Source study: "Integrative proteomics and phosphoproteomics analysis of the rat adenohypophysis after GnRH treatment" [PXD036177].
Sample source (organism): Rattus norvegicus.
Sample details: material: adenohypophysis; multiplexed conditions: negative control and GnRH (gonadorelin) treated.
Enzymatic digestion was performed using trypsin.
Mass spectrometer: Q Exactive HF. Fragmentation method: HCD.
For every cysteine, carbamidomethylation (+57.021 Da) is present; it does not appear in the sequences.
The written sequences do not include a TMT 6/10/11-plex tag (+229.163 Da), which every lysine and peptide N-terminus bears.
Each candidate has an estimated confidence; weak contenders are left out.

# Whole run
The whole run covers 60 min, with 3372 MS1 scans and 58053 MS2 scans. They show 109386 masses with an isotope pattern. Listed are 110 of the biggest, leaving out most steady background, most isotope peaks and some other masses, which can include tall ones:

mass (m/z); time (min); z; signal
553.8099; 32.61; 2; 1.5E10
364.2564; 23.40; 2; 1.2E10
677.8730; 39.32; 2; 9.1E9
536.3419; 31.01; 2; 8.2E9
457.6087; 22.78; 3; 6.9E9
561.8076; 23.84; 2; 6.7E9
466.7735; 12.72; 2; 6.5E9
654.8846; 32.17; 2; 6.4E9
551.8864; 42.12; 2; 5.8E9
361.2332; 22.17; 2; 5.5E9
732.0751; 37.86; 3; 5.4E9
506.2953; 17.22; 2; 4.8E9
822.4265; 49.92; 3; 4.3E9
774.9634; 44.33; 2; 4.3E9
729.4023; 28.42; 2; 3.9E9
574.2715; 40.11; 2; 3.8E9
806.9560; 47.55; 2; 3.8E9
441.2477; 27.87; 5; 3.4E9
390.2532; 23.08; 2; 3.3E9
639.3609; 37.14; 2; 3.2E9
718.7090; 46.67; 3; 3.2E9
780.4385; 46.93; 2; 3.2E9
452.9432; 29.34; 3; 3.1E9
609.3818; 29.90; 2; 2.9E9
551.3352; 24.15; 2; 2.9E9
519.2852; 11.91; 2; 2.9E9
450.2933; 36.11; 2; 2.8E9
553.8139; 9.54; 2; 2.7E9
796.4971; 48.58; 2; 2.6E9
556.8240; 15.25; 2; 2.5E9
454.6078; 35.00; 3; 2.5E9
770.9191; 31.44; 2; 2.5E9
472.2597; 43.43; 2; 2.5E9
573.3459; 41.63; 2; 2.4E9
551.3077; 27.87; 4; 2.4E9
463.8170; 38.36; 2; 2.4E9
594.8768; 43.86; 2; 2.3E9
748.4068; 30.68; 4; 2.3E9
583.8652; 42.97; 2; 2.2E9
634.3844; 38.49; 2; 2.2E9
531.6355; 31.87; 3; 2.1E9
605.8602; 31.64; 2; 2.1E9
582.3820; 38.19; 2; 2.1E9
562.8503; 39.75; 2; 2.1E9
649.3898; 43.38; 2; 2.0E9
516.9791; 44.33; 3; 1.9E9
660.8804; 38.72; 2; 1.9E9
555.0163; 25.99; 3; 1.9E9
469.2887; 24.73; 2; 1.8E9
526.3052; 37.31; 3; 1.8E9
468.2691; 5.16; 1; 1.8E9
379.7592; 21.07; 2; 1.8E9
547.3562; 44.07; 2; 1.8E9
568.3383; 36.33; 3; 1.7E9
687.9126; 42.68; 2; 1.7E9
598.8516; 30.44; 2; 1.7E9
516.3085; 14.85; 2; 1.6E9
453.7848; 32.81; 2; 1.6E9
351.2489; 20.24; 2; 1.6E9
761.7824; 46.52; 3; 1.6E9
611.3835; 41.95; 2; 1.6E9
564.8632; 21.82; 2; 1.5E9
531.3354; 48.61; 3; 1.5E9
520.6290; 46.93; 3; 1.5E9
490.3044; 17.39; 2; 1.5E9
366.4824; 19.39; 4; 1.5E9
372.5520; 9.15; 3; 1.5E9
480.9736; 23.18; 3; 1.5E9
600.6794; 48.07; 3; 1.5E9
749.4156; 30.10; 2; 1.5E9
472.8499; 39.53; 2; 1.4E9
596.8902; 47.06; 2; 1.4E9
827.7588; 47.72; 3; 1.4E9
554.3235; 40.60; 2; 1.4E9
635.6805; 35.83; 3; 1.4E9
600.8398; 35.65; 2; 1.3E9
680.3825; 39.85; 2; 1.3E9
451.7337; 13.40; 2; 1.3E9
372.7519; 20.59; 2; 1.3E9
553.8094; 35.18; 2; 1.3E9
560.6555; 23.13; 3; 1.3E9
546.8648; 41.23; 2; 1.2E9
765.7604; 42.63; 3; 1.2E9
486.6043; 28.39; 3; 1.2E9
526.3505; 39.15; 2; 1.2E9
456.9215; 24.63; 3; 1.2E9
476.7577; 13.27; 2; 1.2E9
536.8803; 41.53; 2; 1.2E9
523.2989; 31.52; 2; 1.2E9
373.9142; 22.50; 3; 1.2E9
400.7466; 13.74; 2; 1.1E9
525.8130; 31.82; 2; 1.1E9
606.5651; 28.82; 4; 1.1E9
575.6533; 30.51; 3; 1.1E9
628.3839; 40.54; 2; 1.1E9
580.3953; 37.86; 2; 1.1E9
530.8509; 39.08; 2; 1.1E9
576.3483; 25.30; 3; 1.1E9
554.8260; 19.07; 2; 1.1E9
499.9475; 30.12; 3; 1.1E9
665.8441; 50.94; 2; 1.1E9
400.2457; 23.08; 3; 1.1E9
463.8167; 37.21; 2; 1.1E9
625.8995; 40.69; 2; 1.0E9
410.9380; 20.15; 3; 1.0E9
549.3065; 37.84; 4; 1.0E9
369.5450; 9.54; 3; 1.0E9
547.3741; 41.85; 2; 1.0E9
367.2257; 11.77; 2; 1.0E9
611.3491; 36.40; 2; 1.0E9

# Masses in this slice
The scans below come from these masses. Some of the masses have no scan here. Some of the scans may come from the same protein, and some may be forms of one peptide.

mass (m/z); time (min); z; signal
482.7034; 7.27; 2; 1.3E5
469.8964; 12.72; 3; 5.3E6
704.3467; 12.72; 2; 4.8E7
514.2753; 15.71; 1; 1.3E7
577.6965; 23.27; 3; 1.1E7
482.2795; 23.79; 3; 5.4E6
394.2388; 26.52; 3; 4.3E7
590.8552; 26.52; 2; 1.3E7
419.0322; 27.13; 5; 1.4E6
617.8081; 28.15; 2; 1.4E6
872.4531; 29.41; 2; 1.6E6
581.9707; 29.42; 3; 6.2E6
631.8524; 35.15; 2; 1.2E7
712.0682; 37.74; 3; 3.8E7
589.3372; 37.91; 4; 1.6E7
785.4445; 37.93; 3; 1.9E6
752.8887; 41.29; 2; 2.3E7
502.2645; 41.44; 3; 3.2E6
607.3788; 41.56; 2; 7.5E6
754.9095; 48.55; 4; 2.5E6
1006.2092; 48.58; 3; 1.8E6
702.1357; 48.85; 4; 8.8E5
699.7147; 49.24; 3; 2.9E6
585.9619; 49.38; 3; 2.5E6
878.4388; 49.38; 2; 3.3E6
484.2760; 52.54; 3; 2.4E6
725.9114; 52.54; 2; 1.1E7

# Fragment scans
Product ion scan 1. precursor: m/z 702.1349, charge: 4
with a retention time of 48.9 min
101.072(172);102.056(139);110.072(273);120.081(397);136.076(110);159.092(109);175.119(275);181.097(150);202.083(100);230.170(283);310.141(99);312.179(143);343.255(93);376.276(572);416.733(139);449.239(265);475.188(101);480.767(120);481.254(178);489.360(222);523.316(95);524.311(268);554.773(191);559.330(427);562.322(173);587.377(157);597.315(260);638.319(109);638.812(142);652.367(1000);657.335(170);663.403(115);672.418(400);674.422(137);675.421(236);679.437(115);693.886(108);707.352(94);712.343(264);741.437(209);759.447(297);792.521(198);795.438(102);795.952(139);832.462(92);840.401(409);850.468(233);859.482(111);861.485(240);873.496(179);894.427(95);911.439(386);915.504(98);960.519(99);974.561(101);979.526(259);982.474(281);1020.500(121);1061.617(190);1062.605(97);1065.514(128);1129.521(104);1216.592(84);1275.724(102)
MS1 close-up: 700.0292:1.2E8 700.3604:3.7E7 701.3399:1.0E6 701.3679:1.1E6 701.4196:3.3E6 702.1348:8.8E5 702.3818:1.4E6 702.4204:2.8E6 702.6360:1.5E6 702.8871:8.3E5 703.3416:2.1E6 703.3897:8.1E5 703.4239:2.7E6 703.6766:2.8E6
Peptide: LSELSNSQQSVQTLSLWLIHHR
ID confidence: confident
Not ruled out: none in contention
Peak labels:
| m/z | ion |
|---|---|
| 175.119 | y1+ |
| 312.179 | y2+ |
| 449.239 | y3+ |
| 562.322 | y4+ |
| 861.485 | y6+ |
| 974.561 | y7+ |
| 1275.724 | y10+ |
| 859.482 | y14++ |
| 343.255 | b1+ |
| 559.330 | b3+ |
| 672.418 | b4+ |
| 759.447 | b5+ |
| 873.496 | b6+ |
| 960.519 | b7+ |
| 693.886 | y11-NH3++ |
| 850.468 | y14-H2O++ |
| 741.437 | b5-H2O+ |
| 101.072 | immonium Q |
| 102.056 | immonium E |
| 110.072 | immonium H |
| 159.092 | immonium W |
| 230.170 | whole tag |

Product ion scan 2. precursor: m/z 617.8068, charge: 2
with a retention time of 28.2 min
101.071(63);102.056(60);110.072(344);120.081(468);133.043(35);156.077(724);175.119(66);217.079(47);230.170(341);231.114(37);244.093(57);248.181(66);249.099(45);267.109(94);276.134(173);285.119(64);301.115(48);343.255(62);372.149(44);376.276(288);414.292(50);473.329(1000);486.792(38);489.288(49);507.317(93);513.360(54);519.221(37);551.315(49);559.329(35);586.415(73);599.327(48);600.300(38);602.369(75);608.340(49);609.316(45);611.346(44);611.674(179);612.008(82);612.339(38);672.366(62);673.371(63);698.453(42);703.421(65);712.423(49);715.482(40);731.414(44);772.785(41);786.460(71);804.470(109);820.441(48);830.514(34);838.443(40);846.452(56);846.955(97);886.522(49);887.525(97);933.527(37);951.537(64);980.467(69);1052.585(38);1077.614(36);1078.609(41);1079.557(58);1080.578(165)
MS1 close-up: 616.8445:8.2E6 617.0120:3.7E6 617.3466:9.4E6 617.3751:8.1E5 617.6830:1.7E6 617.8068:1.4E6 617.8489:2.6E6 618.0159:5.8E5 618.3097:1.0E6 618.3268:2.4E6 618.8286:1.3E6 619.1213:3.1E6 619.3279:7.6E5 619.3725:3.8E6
Peptide: TVENFCVH
ID confidence: confident
Not ruled out: none in contention
Peak labels:
| m/z | ion |
|---|---|
| 156.077 | y1+ |
| 559.329 | b3+ |
| 673.371 | b4+ |
| 820.441 | b5+ |
| 980.467 | b6+ |
| 102.056 | immonium E |
| 110.072 | immonium H |
| 120.081 | immonium F |
| 133.043 | immonium C(cam) |
| 230.170 | whole tag |

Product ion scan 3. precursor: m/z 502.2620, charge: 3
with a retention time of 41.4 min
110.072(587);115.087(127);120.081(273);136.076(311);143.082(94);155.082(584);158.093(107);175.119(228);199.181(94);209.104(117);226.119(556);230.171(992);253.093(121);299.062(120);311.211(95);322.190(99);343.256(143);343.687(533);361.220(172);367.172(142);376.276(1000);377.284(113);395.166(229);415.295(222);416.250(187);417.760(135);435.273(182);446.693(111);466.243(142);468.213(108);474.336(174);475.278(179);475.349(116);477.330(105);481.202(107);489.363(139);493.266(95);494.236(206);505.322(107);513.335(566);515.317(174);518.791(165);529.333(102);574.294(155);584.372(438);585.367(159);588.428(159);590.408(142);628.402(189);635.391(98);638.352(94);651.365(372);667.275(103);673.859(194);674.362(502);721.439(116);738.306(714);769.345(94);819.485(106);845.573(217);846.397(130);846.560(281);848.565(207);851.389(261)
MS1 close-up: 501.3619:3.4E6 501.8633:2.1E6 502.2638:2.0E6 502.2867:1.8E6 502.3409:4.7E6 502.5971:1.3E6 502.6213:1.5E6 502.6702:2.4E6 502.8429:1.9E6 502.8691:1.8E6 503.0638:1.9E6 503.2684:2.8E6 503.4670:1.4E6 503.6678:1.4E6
Peptide: YCTDTSIIFR
ID confidence: fairly confident
Not ruled out: none in contention
Peak labels:
| m/z | ion |
|---|---|
| 175.119 | y1+ |
| 322.190 | y2+ |
| 435.273 | y3+ |
| 635.391 | y5+ |
| 769.345 | b4+ |
| 158.093 | y1-NH3+ |
| 120.081 | immonium F |
| 136.076 | immonium Y |
| 230.171 | whole tag |

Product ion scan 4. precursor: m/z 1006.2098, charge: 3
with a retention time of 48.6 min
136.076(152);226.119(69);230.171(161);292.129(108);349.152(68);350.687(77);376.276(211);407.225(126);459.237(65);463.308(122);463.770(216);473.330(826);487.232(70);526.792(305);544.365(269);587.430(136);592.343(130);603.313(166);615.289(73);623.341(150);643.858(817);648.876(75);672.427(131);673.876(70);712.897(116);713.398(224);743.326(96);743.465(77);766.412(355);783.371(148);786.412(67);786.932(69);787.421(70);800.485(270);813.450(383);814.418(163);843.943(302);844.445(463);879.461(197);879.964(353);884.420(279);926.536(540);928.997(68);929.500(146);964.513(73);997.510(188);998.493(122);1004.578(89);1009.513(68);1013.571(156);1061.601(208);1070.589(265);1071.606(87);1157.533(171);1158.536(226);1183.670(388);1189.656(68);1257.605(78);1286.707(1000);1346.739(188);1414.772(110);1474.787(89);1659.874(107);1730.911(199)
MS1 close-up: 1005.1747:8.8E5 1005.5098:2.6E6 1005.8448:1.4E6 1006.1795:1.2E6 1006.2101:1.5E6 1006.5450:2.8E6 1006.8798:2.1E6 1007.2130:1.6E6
Peptide: VCNPIISGLYQGAGAPGAGGFGAQAPK
ID confidence: confident
Not ruled out: none in contention
Peak labels:
| m/z | ion |
|---|---|
| 376.276 | y1+ |
| 473.330 | y2+ |
| 544.365 | y3+ |
| 672.427 | y4+ |
| 743.465 | y5+ |
| 800.485 | y6+ |
| 1004.578 | y8+ |
| 1061.601 | y9+ |
| 1189.656 | y11+ |
| 1286.707 | y12+ |
| 643.858 | y12++ |
| 1414.772 | y14+ |
| 603.313 | b3+ |
| 813.450 | b5+ |
| 926.536 | b6+ |
| 1013.571 | b7+ |
| 1070.589 | b8+ |
| 1183.670 | b9+ |
| 1346.739 | b10+ |
| 1474.787 | b11+ |
| 1659.874 | b14+ |
| 1730.911 | b15+ |
| 226.119 | internal-GAP |
| 292.129 | internal-YQ |
| 349.152 | internal-YQG |
| 487.232 | internal-PGAGGF |
| 136.076 | immonium Y |
| 230.171 | whole tag |
Apparently also in the isolation window: KPESFFTEFDAVCLTCCSK (3+, m/z 1005.18): y2+ 463.308, y3+ 623.341, y4+ 783.371, y5+ 884.420, y6+ 997.510, y7+ 1157.533

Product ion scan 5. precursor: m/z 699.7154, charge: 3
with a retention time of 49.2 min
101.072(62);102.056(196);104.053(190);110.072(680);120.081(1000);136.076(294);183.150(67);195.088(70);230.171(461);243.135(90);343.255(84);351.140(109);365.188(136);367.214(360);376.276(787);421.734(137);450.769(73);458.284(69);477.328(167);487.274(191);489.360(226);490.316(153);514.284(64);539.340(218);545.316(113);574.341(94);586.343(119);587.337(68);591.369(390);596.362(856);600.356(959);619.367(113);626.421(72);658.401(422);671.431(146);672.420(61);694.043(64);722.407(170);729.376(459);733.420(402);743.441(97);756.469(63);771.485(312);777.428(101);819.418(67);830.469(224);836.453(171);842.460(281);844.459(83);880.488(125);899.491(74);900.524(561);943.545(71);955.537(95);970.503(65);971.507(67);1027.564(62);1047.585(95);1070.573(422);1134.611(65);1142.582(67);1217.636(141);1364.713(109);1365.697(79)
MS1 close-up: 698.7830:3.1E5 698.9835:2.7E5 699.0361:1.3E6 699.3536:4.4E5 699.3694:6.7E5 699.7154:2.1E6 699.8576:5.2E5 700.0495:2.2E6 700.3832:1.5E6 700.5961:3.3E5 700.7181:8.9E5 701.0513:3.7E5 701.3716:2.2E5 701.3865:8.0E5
Peptide: ANANEILDFFHGYK
ID confidence: confident
Not ruled out: none in contention
Peak labels:
| m/z | ion |
|---|---|
| 376.276 | y1+ |
| 539.340 | y2+ |
| 596.362 | y3+ |
| 733.420 | y4+ |
| 367.214 | y4++ |
| 880.488 | y5+ |
| 1027.564 | y6+ |
| 514.284 | y6++ |
| 1142.582 | y7+ |
| 729.376 | b5+ |
| 842.460 | b6+ |
| 955.537 | b7+ |
| 1070.573 | b8+ |
| 1217.636 | b9+ |
| 1364.713 | b10+ |
| 694.043 | precursor-NH3+++ |
| 195.088 | internal-HG |
| 243.135 | internal-EI |
| 102.056 | immonium E |
| 110.072 | immonium H |
| 120.081 | immonium F |
| 136.076 | immonium Y |
| 230.171 | whole tag |
Apparently also in the isolation window: IDQLMIEMDGTENK (3+, m/z 699.03): b2+ 458.284, y2+ 490.316, b3+ 586.343, y3+ 619.367, y5+ 777.428, b5+ 830.469, b6+ 943.545

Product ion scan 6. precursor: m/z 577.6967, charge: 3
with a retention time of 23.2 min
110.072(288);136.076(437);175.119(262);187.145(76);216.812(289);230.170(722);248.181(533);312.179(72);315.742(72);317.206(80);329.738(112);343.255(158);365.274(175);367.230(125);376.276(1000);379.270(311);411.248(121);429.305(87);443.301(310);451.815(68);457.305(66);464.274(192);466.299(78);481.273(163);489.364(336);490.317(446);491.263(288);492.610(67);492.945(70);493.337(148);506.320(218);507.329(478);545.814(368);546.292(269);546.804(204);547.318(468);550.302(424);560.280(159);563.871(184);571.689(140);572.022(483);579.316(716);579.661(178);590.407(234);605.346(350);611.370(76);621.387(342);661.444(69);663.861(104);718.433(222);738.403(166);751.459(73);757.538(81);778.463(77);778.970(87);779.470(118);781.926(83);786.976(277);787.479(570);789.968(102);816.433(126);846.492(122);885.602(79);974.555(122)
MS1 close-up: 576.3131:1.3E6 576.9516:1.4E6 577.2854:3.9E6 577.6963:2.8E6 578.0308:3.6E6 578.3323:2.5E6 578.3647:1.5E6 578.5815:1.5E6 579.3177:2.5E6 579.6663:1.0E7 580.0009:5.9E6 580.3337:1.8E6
Peptide: KAVQQLDNK
ID confidence: confident
Not ruled out: none in contention
Peak labels:
| m/z | ion |
|---|---|
| 376.276 | y1+ |
| 490.317 | y2+ |
| 605.346 | y3+ |
| 718.433 | y4+ |
| 846.492 | y5+ |
| 974.555 | y6+ |
| 329.738 | b2++ |
| 757.538 | b3+ |
| 379.270 | b3++ |
| 885.602 | b4+ |
| 443.301 | b4++ |
| 507.329 | b5++ |
| 563.871 | b6++ |
| 621.387 | b7++ |
| 571.689 | precursor-H2O+++ |
| 572.022 | precursor-NH3+++ |
| 230.170 | whole tag |

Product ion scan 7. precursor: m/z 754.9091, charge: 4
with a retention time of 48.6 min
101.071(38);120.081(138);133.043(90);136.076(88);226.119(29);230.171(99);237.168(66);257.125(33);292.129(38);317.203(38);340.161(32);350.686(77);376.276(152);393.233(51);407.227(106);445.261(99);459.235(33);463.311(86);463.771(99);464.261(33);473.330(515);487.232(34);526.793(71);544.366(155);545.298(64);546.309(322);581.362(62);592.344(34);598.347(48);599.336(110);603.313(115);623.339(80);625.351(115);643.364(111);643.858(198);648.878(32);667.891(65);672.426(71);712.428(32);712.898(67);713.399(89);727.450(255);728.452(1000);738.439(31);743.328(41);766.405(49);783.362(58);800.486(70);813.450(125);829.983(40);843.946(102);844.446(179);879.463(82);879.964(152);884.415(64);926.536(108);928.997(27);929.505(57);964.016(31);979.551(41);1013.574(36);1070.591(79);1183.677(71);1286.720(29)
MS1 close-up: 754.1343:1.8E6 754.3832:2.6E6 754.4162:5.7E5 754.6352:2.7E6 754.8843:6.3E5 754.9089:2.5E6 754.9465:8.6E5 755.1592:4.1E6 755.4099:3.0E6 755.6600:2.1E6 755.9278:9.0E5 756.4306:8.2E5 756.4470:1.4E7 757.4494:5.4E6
The same neutral mass as scan 4, in a different charge state and at about the same time. The peaks in common include scan 4's b9+, y1+, y2+, y3+, y4+, y6+, y12+ and y12++.
Peptide: VCNPIISGLYQGAGAPGAGGFGAQAPK
ID confidence: fairly confident
Not ruled out: none in contention
Peak labels:
| m/z | ion |
|---|---|
| 376.276 | y1+ |
| 473.330 | y2+ |
| 237.168 | y2++ |
| 544.366 | y3+ |
| 672.426 | y4+ |
| 800.486 | y6+ |
| 1286.720 | y12+ |
| 643.858 | y12++ |
| 603.313 | b3+ |
| 813.450 | b5+ |
| 926.536 | b6+ |
| 1013.574 | b7+ |
| 1070.591 | b8+ |
| 1183.677 | b9+ |
| 226.119 | internal-GAP |
| 257.125 | internal-QGA |
| 340.161 | internal-PGAGG |
| 487.232 | internal-PGAGGF |
| 101.071 | immonium Q |
| 120.081 | immonium F |
| 133.043 | immonium C(cam) |
| 136.076 | immonium Y |
| 230.171 | whole tag |

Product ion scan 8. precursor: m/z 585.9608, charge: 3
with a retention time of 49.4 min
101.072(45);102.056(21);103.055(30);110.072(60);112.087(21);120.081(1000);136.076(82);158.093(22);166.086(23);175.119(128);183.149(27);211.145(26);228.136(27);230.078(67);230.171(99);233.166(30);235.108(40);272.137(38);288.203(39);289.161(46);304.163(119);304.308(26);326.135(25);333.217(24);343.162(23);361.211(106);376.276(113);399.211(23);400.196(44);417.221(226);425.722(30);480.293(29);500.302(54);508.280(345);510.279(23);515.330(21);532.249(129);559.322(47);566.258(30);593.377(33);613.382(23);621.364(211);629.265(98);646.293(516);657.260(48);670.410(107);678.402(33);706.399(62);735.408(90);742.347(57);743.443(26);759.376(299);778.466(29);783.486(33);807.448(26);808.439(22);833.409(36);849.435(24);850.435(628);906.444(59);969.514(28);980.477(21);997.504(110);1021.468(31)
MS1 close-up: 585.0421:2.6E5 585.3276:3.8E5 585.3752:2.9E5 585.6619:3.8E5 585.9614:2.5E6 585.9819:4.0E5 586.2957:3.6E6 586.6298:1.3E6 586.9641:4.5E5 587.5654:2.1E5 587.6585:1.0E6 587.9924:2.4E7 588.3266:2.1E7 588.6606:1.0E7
Peptide: MFLNDFLNDQNR
ID confidence: confident
Not ruled out: none in contention
Peak labels:
| m/z | ion |
|---|---|
| 175.119 | y1+ |
| 289.161 | y2+ |
| 417.221 | y3+ |
| 532.249 | y4+ |
| 646.293 | y5+ |
| 759.376 | y6+ |
| 906.444 | y7+ |
| 1021.468 | y8+ |
| 361.211 | b1+ |
| 508.280 | b2+ |
| 621.364 | b3+ |
| 735.408 | b4+ |
| 850.435 | b5+ |
| 997.504 | b6+ |
| 158.093 | y1-NH3+ |
| 272.137 | y2-NH3+ |
| 399.211 | y3-H2O+ |
| 400.196 | y3-NH3+ |
| 629.265 | y5-NH3+ |
| 742.347 | y6-NH3+ |
| 833.409 | b5-NH3+ |
| 980.477 | b6-NH3+ |
| 333.217 | a1+ |
| 969.514 | a6+ |
| 228.136 | internal-LN |
| 230.078 | internal-ND |
| 343.162 | internal-LND |
| 101.072 | immonium Q |
| 112.087 | immonium R-NH3 |
| 120.081 | immonium F |
| 230.171 | whole tag |

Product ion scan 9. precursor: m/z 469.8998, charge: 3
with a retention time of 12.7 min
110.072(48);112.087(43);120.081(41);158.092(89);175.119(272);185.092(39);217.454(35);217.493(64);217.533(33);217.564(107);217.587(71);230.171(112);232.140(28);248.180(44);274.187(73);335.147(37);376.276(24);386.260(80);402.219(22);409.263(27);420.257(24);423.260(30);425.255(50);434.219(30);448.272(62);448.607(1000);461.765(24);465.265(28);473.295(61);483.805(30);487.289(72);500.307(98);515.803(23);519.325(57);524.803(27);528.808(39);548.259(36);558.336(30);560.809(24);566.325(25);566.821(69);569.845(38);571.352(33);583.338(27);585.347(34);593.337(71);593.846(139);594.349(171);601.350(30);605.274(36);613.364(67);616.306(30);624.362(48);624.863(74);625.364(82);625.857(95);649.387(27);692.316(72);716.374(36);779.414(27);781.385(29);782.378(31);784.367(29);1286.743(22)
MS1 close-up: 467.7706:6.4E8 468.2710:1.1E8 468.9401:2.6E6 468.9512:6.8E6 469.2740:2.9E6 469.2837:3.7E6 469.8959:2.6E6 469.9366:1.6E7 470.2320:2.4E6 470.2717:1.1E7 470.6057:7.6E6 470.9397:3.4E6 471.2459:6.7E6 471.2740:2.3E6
Peptide: GVNTDSGNVCR
ID confidence: confident
Not ruled out: none in contention
Peak labels:
| m/z | ion |
|---|---|
| 175.119 | y1+ |
| 335.147 | y2+ |
| 434.219 | y3+ |
| 548.259 | y4+ |
| 605.274 | y5+ |
| 692.316 | y6+ |
| 386.260 | b2+ |
| 500.307 | b3+ |
| 601.350 | b4+ |
| 716.374 | b5+ |
| 158.092 | y1-NH3+ |
| 583.338 | b4-H2O+ |
| 112.087 | immonium R-NH3 |
| 230.171 | whole tag |

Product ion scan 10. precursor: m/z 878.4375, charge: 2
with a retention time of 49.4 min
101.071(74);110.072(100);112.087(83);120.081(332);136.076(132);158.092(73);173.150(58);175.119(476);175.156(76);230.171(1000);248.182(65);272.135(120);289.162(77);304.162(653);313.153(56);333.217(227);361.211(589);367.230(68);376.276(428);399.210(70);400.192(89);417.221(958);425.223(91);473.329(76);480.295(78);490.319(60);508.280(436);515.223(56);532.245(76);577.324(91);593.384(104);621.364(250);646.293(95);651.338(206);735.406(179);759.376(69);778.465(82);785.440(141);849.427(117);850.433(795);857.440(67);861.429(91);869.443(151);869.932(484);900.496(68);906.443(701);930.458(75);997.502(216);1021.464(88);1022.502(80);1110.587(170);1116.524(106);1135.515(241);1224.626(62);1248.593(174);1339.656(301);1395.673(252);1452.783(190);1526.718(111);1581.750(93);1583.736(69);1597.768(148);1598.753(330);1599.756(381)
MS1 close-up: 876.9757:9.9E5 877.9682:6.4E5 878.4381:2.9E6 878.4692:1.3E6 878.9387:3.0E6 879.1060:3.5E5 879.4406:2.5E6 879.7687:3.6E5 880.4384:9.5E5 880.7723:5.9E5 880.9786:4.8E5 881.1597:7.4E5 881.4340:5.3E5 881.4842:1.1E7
Same neutral mass as scan 8, at another charge and at about the same time. The peaks in common include scan 8's y1+, y2+, y3+, y4+, y5+, y6+, y7+ and y8+.
Peptide: MFLNDFLNDQNR
ID confidence: confident
Not ruled out: none in contention
Peak labels:
| m/z | ion |
|---|---|
| 175.119 | y1+ |
| 289.162 | y2+ |
| 417.221 | y3+ |
| 532.245 | y4+ |
| 646.293 | y5+ |
| 759.376 | y6+ |
| 906.443 | y7+ |
| 1021.464 | y8+ |
| 1135.515 | y9+ |
| 1248.593 | y10+ |
| 1395.673 | y11+ |
| 361.211 | b1+ |
| 508.280 | b2+ |
| 621.364 | b3+ |
| 735.406 | b4+ |
| 850.433 | b5+ |
| 997.502 | b6+ |
| 1110.587 | b7+ |
| 1224.626 | b8+ |
| 1339.656 | b9+ |
| 1581.750 | b11+ |
| 158.092 | y1-NH3+ |
| 272.135 | y2-NH3+ |
| 399.210 | y3-H2O+ |
| 400.192 | y3-NH3+ |
| 515.223 | y4-NH3+ |
| 333.217 | a1+ |
| 869.932 | precursor-NH3++ |
| 101.071 | immonium Q |
| 112.087 | immonium R-NH3 |
| 120.081 | immonium F |
| 230.171 | whole tag |

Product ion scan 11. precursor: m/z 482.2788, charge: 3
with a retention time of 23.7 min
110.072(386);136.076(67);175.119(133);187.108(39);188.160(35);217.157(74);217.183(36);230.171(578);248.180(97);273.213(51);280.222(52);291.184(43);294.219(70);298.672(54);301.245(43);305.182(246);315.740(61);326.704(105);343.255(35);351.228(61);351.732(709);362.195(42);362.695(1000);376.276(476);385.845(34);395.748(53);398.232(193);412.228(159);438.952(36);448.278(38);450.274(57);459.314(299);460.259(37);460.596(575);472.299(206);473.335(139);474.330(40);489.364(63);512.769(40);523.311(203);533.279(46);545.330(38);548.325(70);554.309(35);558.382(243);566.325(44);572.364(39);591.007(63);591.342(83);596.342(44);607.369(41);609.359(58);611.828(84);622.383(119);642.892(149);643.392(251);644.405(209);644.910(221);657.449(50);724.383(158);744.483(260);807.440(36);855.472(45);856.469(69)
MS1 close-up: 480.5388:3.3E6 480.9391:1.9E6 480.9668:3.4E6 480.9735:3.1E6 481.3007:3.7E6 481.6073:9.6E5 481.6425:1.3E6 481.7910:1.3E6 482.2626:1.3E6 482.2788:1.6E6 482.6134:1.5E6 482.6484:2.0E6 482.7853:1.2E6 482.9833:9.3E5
Peptide: IEHDVVM(+15.99)K
ID confidence: confident
Not ruled out: none in contention
Peak labels:
| m/z | ion |
|---|---|
| 376.276 | y1+ |
| 523.311 | y2+ |
| 622.383 | y3+ |
| 343.255 | b1+ |
| 472.299 | b2+ |
| 609.359 | b3+ |
| 305.182 | b3++ |
| 724.383 | b4+ |
| 362.695 | b4++ |
| 412.228 | b5++ |
| 459.314 | y2-CH4SO+ |
| 558.382 | y3-CH4SO+ |
| 657.449 | y4-CH4SO+ |
| 591.342 | b3-H2O+ |
| 110.072 | immonium H |
| 230.171 | whole tag |

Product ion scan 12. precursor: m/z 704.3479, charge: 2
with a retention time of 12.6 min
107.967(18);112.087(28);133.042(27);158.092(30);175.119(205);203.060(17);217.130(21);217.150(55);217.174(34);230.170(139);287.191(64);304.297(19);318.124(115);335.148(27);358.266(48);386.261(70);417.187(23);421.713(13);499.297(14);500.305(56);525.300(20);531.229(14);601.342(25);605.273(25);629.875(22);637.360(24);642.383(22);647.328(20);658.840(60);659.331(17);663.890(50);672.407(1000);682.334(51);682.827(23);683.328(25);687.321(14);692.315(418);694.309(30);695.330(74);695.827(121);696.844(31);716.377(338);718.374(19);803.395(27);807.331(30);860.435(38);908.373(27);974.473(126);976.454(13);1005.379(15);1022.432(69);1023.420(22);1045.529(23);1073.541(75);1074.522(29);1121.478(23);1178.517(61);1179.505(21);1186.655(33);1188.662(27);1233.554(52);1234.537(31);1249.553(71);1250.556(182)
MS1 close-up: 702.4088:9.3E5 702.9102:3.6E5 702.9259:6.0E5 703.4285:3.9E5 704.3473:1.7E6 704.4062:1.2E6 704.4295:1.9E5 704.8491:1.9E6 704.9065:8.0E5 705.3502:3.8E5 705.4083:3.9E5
Same neutral mass as scan 9, in a different charge state and at about the same time. Shared peaks include scan 9's b2+, b3+, b4+, b5+, y1+, y2+, y5+ and y6+.
Peptide: GVNTDSGNVCR
ID confidence: confident
Not ruled out: none in contention
Peak labels:
| m/z | ion |
|---|---|
| 175.119 | y1+ |
| 335.148 | y2+ |
| 605.273 | y5+ |
| 692.315 | y6+ |
| 807.331 | y7+ |
| 908.373 | y8+ |
| 1022.432 | y9+ |
| 287.191 | b1+ |
| 386.261 | b2+ |
| 500.305 | b3+ |
| 601.342 | b4+ |
| 716.377 | b5+ |
| 803.395 | b6+ |
| 860.435 | b7+ |
| 974.473 | b8+ |
| 1073.541 | b9+ |
| 1233.554 | b10+ |
| 158.092 | y1-NH3+ |
| 318.124 | y2-NH3+ |
| 417.187 | y3-NH3+ |
| 531.229 | y4-NH3+ |
| 358.266 | a2+ |
| 695.330 | precursor-H2O++ |
| 695.827 | precursor-NH3++ |
| 112.087 | immonium R-NH3 |
| 133.042 | immonium C(cam) |
| 230.170 | whole tag |

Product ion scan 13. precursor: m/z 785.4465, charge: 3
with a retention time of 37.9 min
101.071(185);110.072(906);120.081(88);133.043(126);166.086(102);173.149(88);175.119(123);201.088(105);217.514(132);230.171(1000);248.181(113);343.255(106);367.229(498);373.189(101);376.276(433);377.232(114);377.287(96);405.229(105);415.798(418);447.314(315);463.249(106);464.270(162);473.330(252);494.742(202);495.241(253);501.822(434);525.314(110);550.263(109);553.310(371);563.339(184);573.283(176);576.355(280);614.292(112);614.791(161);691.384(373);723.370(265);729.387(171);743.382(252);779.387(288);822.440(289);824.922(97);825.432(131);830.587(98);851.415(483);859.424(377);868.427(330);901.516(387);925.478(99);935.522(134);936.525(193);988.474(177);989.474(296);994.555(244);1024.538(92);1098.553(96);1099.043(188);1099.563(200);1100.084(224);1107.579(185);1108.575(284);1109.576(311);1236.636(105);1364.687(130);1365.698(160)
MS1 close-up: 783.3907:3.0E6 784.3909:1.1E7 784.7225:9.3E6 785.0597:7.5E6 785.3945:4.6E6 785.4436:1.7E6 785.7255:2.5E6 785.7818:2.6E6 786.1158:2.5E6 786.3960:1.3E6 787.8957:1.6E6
Peptide: HWPFQVVNDGDKPK
ID confidence: confident
Not ruled out: none in contention
Peak labels:
| m/z | ion |
|---|---|
| 376.276 | y1+ |
| 473.330 | y2+ |
| 830.587 | y3+ |
| 415.798 | y3++ |
| 501.822 | y5++ |
| 901.516 | y12++ |
| 994.555 | y13++ |
| 367.229 | b1+ |
| 553.310 | b2+ |
| 463.249 | b5++ |
| 525.314 | a2+ |
| 373.189 | internal-PFQ |
| 101.071 | immonium Q |
| 110.072 | immonium H |
| 120.081 | immonium F |
| 230.171 | whole tag |
Apparently also in the isolation window: FSVCVLGDQQHCDEAK (3+, m/z 784.39): y2+ 447.314, b2+ 464.270, b3+ 563.339, y3+ 576.355, y4+ 691.384, b4+ 723.370, b5+ 822.440, y5+ 851.415, b6+ 935.522, y6+ 988.474, b8+ 1107.579

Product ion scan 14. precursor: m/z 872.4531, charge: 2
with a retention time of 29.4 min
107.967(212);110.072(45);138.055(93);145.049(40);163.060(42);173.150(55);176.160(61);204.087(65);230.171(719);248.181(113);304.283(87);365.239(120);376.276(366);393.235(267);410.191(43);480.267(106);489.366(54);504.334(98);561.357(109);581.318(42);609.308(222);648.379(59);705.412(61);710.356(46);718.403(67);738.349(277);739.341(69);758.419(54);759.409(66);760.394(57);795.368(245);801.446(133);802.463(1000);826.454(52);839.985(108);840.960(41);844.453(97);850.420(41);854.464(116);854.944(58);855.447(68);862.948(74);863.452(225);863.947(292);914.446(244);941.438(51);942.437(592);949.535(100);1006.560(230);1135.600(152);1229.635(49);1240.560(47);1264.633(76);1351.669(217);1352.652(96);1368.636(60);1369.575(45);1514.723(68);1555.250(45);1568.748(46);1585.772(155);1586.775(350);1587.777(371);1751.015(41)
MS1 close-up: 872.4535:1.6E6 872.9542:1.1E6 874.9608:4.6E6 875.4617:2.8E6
Peptide: YSEEGFPGSGQK
ID confidence: confident
Not ruled out: none in contention
Peak labels:
| m/z | ion |
|---|---|
| 376.276 | y1+ |
| 504.334 | y2+ |
| 561.357 | y3+ |
| 648.379 | y4+ |
| 705.412 | y5+ |
| 802.463 | y6+ |
| 949.535 | y7+ |
| 1006.560 | y8+ |
| 1135.600 | y9+ |
| 1264.633 | y10+ |
| 1351.669 | y11+ |
| 393.235 | b1+ |
| 480.267 | b2+ |
| 609.308 | b3+ |
| 738.349 | b4+ |
| 795.368 | b5+ |
| 942.437 | b6+ |
| 1240.560 | b10+ |
| 1368.636 | b11+ |
| 365.239 | a1+ |
| 581.318 | a3+ |
| 710.356 | a4+ |
| 914.446 | a6+ |
| 863.452 | precursor-H2O++ |
| 863.947 | precursor-NH3++ |
| 230.171 | whole tag |

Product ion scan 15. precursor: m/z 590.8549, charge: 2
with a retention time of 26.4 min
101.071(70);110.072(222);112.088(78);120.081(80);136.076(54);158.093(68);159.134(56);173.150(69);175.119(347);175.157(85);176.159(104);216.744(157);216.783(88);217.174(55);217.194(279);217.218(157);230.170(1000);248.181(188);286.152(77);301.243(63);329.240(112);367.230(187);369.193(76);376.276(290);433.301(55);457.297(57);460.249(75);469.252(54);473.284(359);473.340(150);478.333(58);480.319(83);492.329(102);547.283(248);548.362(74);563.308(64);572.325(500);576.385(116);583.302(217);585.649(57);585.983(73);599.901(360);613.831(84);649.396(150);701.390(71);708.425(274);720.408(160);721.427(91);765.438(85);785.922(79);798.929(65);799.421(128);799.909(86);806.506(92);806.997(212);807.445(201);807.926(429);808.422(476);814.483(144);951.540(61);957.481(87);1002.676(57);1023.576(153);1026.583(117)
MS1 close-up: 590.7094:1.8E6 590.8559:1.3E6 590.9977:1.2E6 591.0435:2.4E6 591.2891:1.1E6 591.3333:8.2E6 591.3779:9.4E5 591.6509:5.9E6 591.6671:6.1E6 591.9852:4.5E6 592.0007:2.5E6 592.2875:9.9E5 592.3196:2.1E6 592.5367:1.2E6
Peptide: HLLDGIQR
ID confidence: confident
Not ruled out: none in contention
Peak labels:
| m/z | ion |
|---|---|
| 175.119 | y1+ |
| 473.284 | y4+ |
| 701.390 | y6+ |
| 814.483 | y7+ |
| 367.230 | b1+ |
| 480.319 | b2+ |
| 708.425 | b4+ |
| 765.438 | b5+ |
| 158.093 | y1-NH3+ |
| 286.152 | y2-NH3+ |
| 101.071 | immonium Q |
| 110.072 | immonium H |
| 112.088 | immonium R-NH3 |
| 230.170 | whole tag |

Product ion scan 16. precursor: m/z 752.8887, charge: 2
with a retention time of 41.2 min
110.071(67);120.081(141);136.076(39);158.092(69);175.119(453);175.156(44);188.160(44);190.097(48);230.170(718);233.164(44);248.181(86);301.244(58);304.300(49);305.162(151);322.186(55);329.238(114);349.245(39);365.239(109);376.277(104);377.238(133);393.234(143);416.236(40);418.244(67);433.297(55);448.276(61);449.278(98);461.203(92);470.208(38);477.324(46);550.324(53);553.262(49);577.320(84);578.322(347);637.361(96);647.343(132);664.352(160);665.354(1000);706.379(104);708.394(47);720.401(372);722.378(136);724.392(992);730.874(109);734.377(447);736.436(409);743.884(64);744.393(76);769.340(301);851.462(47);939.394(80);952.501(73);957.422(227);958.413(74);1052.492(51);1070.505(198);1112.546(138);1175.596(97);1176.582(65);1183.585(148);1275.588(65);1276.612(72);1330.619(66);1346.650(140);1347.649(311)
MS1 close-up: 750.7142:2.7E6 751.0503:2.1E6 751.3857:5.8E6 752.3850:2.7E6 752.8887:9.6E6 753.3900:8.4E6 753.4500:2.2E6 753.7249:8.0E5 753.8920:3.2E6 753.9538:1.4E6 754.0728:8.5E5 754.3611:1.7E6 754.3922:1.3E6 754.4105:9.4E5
Same neutral mass as scan 3, in a different charge state and at about the same time. Recurring here: scan 3's b4+, y1+ and y2+.
Peptide: YCTDTSIIFR
ID confidence: confident
Not ruled out: none in contention
Peak labels:
| m/z | ion |
|---|---|
| 175.119 | y1+ |
| 322.186 | y2+ |
| 736.436 | y6+ |
| 851.462 | y7+ |
| 952.501 | y8+ |
| 1112.546 | y9+ |
| 393.234 | b1+ |
| 553.262 | b2+ |
| 769.340 | b4+ |
| 957.422 | b6+ |
| 1070.505 | b7+ |
| 1183.585 | b8+ |
| 158.092 | y1-NH3+ |
| 305.162 | y2-NH3+ |
| 418.244 | y3-NH3+ |
| 1052.492 | b7-H2O+ |
| 365.239 | a1+ |
| 743.884 | precursor-H2O++ |
| 120.081 | immonium F |
| 136.076 | immonium Y |
| 230.170 | whole tag |
| 744.393 | precursor-H2O++ isotope |

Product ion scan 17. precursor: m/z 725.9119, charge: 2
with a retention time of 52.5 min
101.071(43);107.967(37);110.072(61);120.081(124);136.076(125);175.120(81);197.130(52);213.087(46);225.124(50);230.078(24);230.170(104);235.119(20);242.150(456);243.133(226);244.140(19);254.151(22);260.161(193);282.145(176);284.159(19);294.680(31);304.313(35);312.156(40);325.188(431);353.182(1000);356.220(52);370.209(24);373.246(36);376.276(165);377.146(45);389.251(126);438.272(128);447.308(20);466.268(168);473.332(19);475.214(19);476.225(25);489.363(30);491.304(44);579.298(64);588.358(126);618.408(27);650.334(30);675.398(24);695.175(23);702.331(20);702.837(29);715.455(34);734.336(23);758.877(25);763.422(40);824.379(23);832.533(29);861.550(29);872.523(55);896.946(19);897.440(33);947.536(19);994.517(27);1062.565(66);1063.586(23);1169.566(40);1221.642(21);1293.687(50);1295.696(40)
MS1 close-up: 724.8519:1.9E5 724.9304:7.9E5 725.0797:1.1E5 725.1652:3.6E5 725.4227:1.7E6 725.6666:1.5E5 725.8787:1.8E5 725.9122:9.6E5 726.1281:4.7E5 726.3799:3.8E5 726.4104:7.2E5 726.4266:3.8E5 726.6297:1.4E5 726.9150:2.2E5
Peptide: SFDALLADLTR
ID confidence: fairly confident
Not ruled out: none in contention
Peak labels:
| m/z | ion |
|---|---|
| 175.120 | y1+ |
| 389.251 | y3+ |
| 872.523 | y8+ |
| 579.298 | b3+ |
| 650.334 | b4+ |
| 763.422 | b5+ |
| 947.536 | b7+ |
| 1062.565 | b8+ |
| 120.081 | immonium F |
| 230.170 | whole tag |

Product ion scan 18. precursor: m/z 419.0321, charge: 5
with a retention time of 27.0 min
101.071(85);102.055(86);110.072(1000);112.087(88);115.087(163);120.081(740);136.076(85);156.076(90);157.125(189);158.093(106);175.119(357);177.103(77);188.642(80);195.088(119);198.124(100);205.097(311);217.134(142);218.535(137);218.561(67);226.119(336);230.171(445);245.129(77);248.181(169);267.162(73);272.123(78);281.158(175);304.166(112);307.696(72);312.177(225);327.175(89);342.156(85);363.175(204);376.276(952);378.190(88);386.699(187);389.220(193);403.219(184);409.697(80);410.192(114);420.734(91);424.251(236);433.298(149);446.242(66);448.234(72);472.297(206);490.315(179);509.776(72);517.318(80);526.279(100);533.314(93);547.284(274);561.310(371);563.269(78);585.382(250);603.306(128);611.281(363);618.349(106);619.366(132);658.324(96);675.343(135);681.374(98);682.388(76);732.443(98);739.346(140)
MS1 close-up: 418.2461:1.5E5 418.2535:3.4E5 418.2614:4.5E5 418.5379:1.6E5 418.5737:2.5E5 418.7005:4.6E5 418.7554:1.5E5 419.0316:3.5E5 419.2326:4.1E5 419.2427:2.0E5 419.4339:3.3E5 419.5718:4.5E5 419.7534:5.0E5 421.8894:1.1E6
Peptide: GHHPFVNFGHLEGGK
ID confidence: confident
Not ruled out: none in contention
Peak labels:
| m/z | ion |
|---|---|
| 376.276 | y1+ |
| 188.642 | y1++ |
| 433.298 | y2+ |
| 490.315 | y3+ |
| 619.366 | y4+ |
| 732.443 | y5+ |
| 424.251 | b2+ |
| 561.310 | b3+ |
| 281.158 | b3++ |
| 403.219 | b5++ |
| 509.776 | b7++ |
| 603.306 | b9-NH3++ |
| 533.314 | a3+ |
| 342.156 | internal-FGH |
| 102.055 | immonium E |
| 110.072 | immonium H |
| 120.081 | immonium F |
| 230.171 | whole tag |

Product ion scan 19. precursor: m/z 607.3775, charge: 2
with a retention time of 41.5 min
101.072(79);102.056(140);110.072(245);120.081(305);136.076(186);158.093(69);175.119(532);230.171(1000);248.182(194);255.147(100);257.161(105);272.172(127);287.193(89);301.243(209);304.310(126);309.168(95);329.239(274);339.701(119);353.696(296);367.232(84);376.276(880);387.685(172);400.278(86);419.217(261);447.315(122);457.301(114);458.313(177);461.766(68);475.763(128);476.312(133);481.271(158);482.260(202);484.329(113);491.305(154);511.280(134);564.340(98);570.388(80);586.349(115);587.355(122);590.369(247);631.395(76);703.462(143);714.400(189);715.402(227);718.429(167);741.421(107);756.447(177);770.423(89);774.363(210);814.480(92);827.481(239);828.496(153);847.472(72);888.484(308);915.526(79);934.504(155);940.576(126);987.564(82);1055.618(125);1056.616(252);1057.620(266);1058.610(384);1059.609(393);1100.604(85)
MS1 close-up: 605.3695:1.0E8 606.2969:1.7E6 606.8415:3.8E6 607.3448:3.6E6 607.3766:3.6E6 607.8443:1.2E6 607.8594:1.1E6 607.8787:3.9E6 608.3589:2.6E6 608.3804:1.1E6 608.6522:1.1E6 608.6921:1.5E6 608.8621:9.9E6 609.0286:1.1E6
Peptide: GIGLGEALVR
ID confidence: confident
Not ruled out: none in contention
Peak labels:
| m/z | ion |
|---|---|
| 175.119 | y1+ |
| 458.313 | y4+ |
| 587.355 | y5+ |
| 814.480 | y8+ |
| 287.193 | b1+ |
| 400.278 | b2+ |
| 457.301 | b3+ |
| 570.388 | b4+ |
| 756.447 | b6+ |
| 827.481 | b7+ |
| 940.576 | b8+ |
| 158.093 | y1-NH3+ |
| 257.161 | y2-NH3+ |
| 102.056 | immonium E |
| 230.171 | whole tag |

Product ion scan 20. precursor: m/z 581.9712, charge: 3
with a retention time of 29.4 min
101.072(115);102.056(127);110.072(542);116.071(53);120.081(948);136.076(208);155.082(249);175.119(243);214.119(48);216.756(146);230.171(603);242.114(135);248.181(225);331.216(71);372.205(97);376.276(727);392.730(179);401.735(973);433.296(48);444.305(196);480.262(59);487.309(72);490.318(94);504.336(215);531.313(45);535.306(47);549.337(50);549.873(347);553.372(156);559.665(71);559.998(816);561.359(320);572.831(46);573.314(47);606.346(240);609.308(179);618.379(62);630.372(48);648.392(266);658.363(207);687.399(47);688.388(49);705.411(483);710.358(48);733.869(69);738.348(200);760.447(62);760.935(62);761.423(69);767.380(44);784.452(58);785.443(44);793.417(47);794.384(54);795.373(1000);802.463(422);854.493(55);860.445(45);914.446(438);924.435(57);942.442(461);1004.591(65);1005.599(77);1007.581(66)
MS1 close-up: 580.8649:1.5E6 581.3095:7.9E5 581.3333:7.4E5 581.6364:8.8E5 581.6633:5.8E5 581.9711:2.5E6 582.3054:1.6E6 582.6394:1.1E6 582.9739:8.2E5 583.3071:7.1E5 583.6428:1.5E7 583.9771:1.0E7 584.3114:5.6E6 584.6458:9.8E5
The same neutral mass as scan 14, in a different charge state and at about the same time. Shared peaks include that scan's b5+, b6+, y1+, y2+, y3+, y4+, y5+ and y6+.
Peptide: YSEEGFPGSGQK
ID confidence: confident
Not ruled out: none in contention
Peak labels:
| m/z | ion |
|---|---|
| 376.276 | y1+ |
| 504.336 | y2+ |
| 561.359 | y3+ |
| 648.392 | y4+ |
| 705.411 | y5+ |
| 802.463 | y6+ |
| 401.735 | y6++ |
| 480.262 | b2+ |
| 609.308 | b3+ |
| 738.348 | b4+ |
| 795.373 | b5+ |
| 942.442 | b6+ |
| 487.309 | y2-NH3+ |
| 630.372 | y4-H2O+ |
| 687.399 | y5-H2O+ |
| 688.388 | y5-NH3+ |
| 784.452 | y6-H2O+ |
| 785.443 | y6-NH3+ |
| 392.730 | y6-H2O++ |
| 924.435 | b6-H2O+ |
| 710.358 | a4+ |
| 767.380 | a5+ |
| 914.446 | a6+ |
| 155.082 | internal-PG |
| 242.114 | internal-PGS |
| 101.072 | immonium Q |
| 102.056 | immonium E |
| 120.081 | immonium F |
| 136.076 | immonium Y |
| 230.171 | whole tag |

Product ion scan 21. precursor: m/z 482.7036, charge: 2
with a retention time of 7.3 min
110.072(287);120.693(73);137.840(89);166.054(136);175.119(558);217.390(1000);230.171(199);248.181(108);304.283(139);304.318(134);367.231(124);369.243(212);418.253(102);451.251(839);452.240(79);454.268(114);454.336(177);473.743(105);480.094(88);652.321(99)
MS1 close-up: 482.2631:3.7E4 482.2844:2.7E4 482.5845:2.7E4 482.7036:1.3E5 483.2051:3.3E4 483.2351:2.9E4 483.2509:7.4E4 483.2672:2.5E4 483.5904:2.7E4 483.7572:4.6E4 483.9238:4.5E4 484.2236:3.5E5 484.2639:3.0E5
Peptide: no reliable match

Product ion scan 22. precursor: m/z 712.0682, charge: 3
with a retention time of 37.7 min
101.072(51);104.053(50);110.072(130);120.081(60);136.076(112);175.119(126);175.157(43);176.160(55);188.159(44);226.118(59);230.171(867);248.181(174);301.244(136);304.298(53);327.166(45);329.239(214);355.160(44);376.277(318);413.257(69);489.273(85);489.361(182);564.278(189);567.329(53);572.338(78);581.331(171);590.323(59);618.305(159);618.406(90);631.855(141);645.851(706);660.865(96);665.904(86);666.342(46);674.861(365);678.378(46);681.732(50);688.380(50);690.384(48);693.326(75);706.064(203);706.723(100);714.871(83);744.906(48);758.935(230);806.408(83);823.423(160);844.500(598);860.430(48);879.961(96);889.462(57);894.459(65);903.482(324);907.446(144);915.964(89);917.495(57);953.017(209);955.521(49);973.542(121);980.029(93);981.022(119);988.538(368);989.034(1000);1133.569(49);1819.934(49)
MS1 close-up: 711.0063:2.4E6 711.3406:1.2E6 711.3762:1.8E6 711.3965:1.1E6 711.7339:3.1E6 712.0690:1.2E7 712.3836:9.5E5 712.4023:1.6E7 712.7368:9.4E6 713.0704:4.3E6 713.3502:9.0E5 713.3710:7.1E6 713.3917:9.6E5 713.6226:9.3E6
Peptide: VCEWKEPEELK
ID confidence: confident
Not ruled out: none in contention
Peak labels:
| m/z | ion |
|---|---|
| 376.277 | y1+ |
| 489.361 | y2+ |
| 618.406 | y3+ |
| 844.500 | y5+ |
| 973.542 | y6+ |
| 665.904 | y7++ |
| 903.482 | y10++ |
| 329.239 | b1+ |
| 489.273 | b2+ |
| 581.331 | b5++ |
| 645.851 | b6++ |
| 823.423 | b9++ |
| 879.961 | b10++ |
| 301.244 | a1+ |
| 590.323 | a3+ |
| 706.064 | precursor-H2O+++ |
| 230.171 | whole tag |

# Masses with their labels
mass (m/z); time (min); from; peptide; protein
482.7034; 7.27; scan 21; unlabelled; -
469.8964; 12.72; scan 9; GVNTDSGNVCR; Pepd
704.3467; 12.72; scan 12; GVNTDSGNVCR; Pepd
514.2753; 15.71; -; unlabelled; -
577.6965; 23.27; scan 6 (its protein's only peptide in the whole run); KAVQQLDNK; UPF0729 protein C18orf32 homolog (B1WC88) (rests on one peptide)
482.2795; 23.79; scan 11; IEHDVVM(+15.99)K; Leydig cell tumor 10 kDa protein (Q05310)
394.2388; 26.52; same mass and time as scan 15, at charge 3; HLLDGIQR; Csad
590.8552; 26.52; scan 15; HLLDGIQR; Csad
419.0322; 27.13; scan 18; GHHPFVNFGHLEGGK; RNA-binding protein 12B-A-like (A0A8I6ADB2)
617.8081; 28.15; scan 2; TVENFCVH; Ppwd1
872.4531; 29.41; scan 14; YSEEGFPGSGQK; RNA-binding protein 12B-A-like (A0A8I6ADB2)
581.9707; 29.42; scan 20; YSEEGFPGSGQK; RNA-binding protein 12B-A-like (A0A8I6ADB2)
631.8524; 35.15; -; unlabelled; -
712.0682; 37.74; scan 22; VCEWKEPEELK; Csad
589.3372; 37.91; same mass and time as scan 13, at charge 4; HWPFQVVNDGDKPK; Hspa1b
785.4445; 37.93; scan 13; HWPFQVVNDGDKPK; Hspa1b
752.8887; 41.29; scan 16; YCTDTSIIFR; Pepd
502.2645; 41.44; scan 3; YCTDTSIIFR; Pepd
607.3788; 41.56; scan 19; GIGLGEALVR; RNA-binding protein 12B-A-like (A0A8I6ADB2)
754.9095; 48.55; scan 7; VCNPIISGLYQGAGAPGAGGFGAQAPK; Hspa1b
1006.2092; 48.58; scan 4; VCNPIISGLYQGAGAPGAGGFGAQAPK; Hspa1b
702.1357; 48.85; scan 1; LSELSNSQQSVQTLSLWLIHHR; Rprd1b
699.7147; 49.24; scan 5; ANANEILDFFHGYK; RNA-binding protein 12B-A-like (A0A8I6ADB2)
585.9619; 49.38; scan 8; MFLNDFLNDQNR; Hmgcs1
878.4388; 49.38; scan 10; MFLNDFLNDQNR; Hmgcs1
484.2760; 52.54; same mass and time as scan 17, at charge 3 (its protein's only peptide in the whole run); SFDALLADLTR; Dcx (rests on one peptide)
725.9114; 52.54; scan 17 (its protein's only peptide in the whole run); SFDALLADLTR; Dcx (rests on one peptide)

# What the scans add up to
- Scans 3, 9, 12 and 16: 2 peptides of Xaa-Pro dipeptidase (Pepd, Q5I0D7). These scans cover residues 57-66 and 149-159 of its 492 residues.
- Scans 4, 7 and 13: 2 peptides of Heat shock 70 kDa protein 1B (Hspa1b, P0DMW1). These scans cover residues 89-102 and 602-628 of its 641 residues.
- Scans 5, 14, 18, 19 and 20: 4 peptides of RNA-binding protein 12B-A-like (LOC120102832, A0A8I6ADB2). These scans cover residues 389-400, 439-448, 723-737 and 778-791 of its 843 residues.
- Scans 15 and 22: 2 peptides of Cysteine sulfinic acid decarboxylase (Csad, Q64611). These scans cover residues 43-53 and 288-295 of its 493 residues.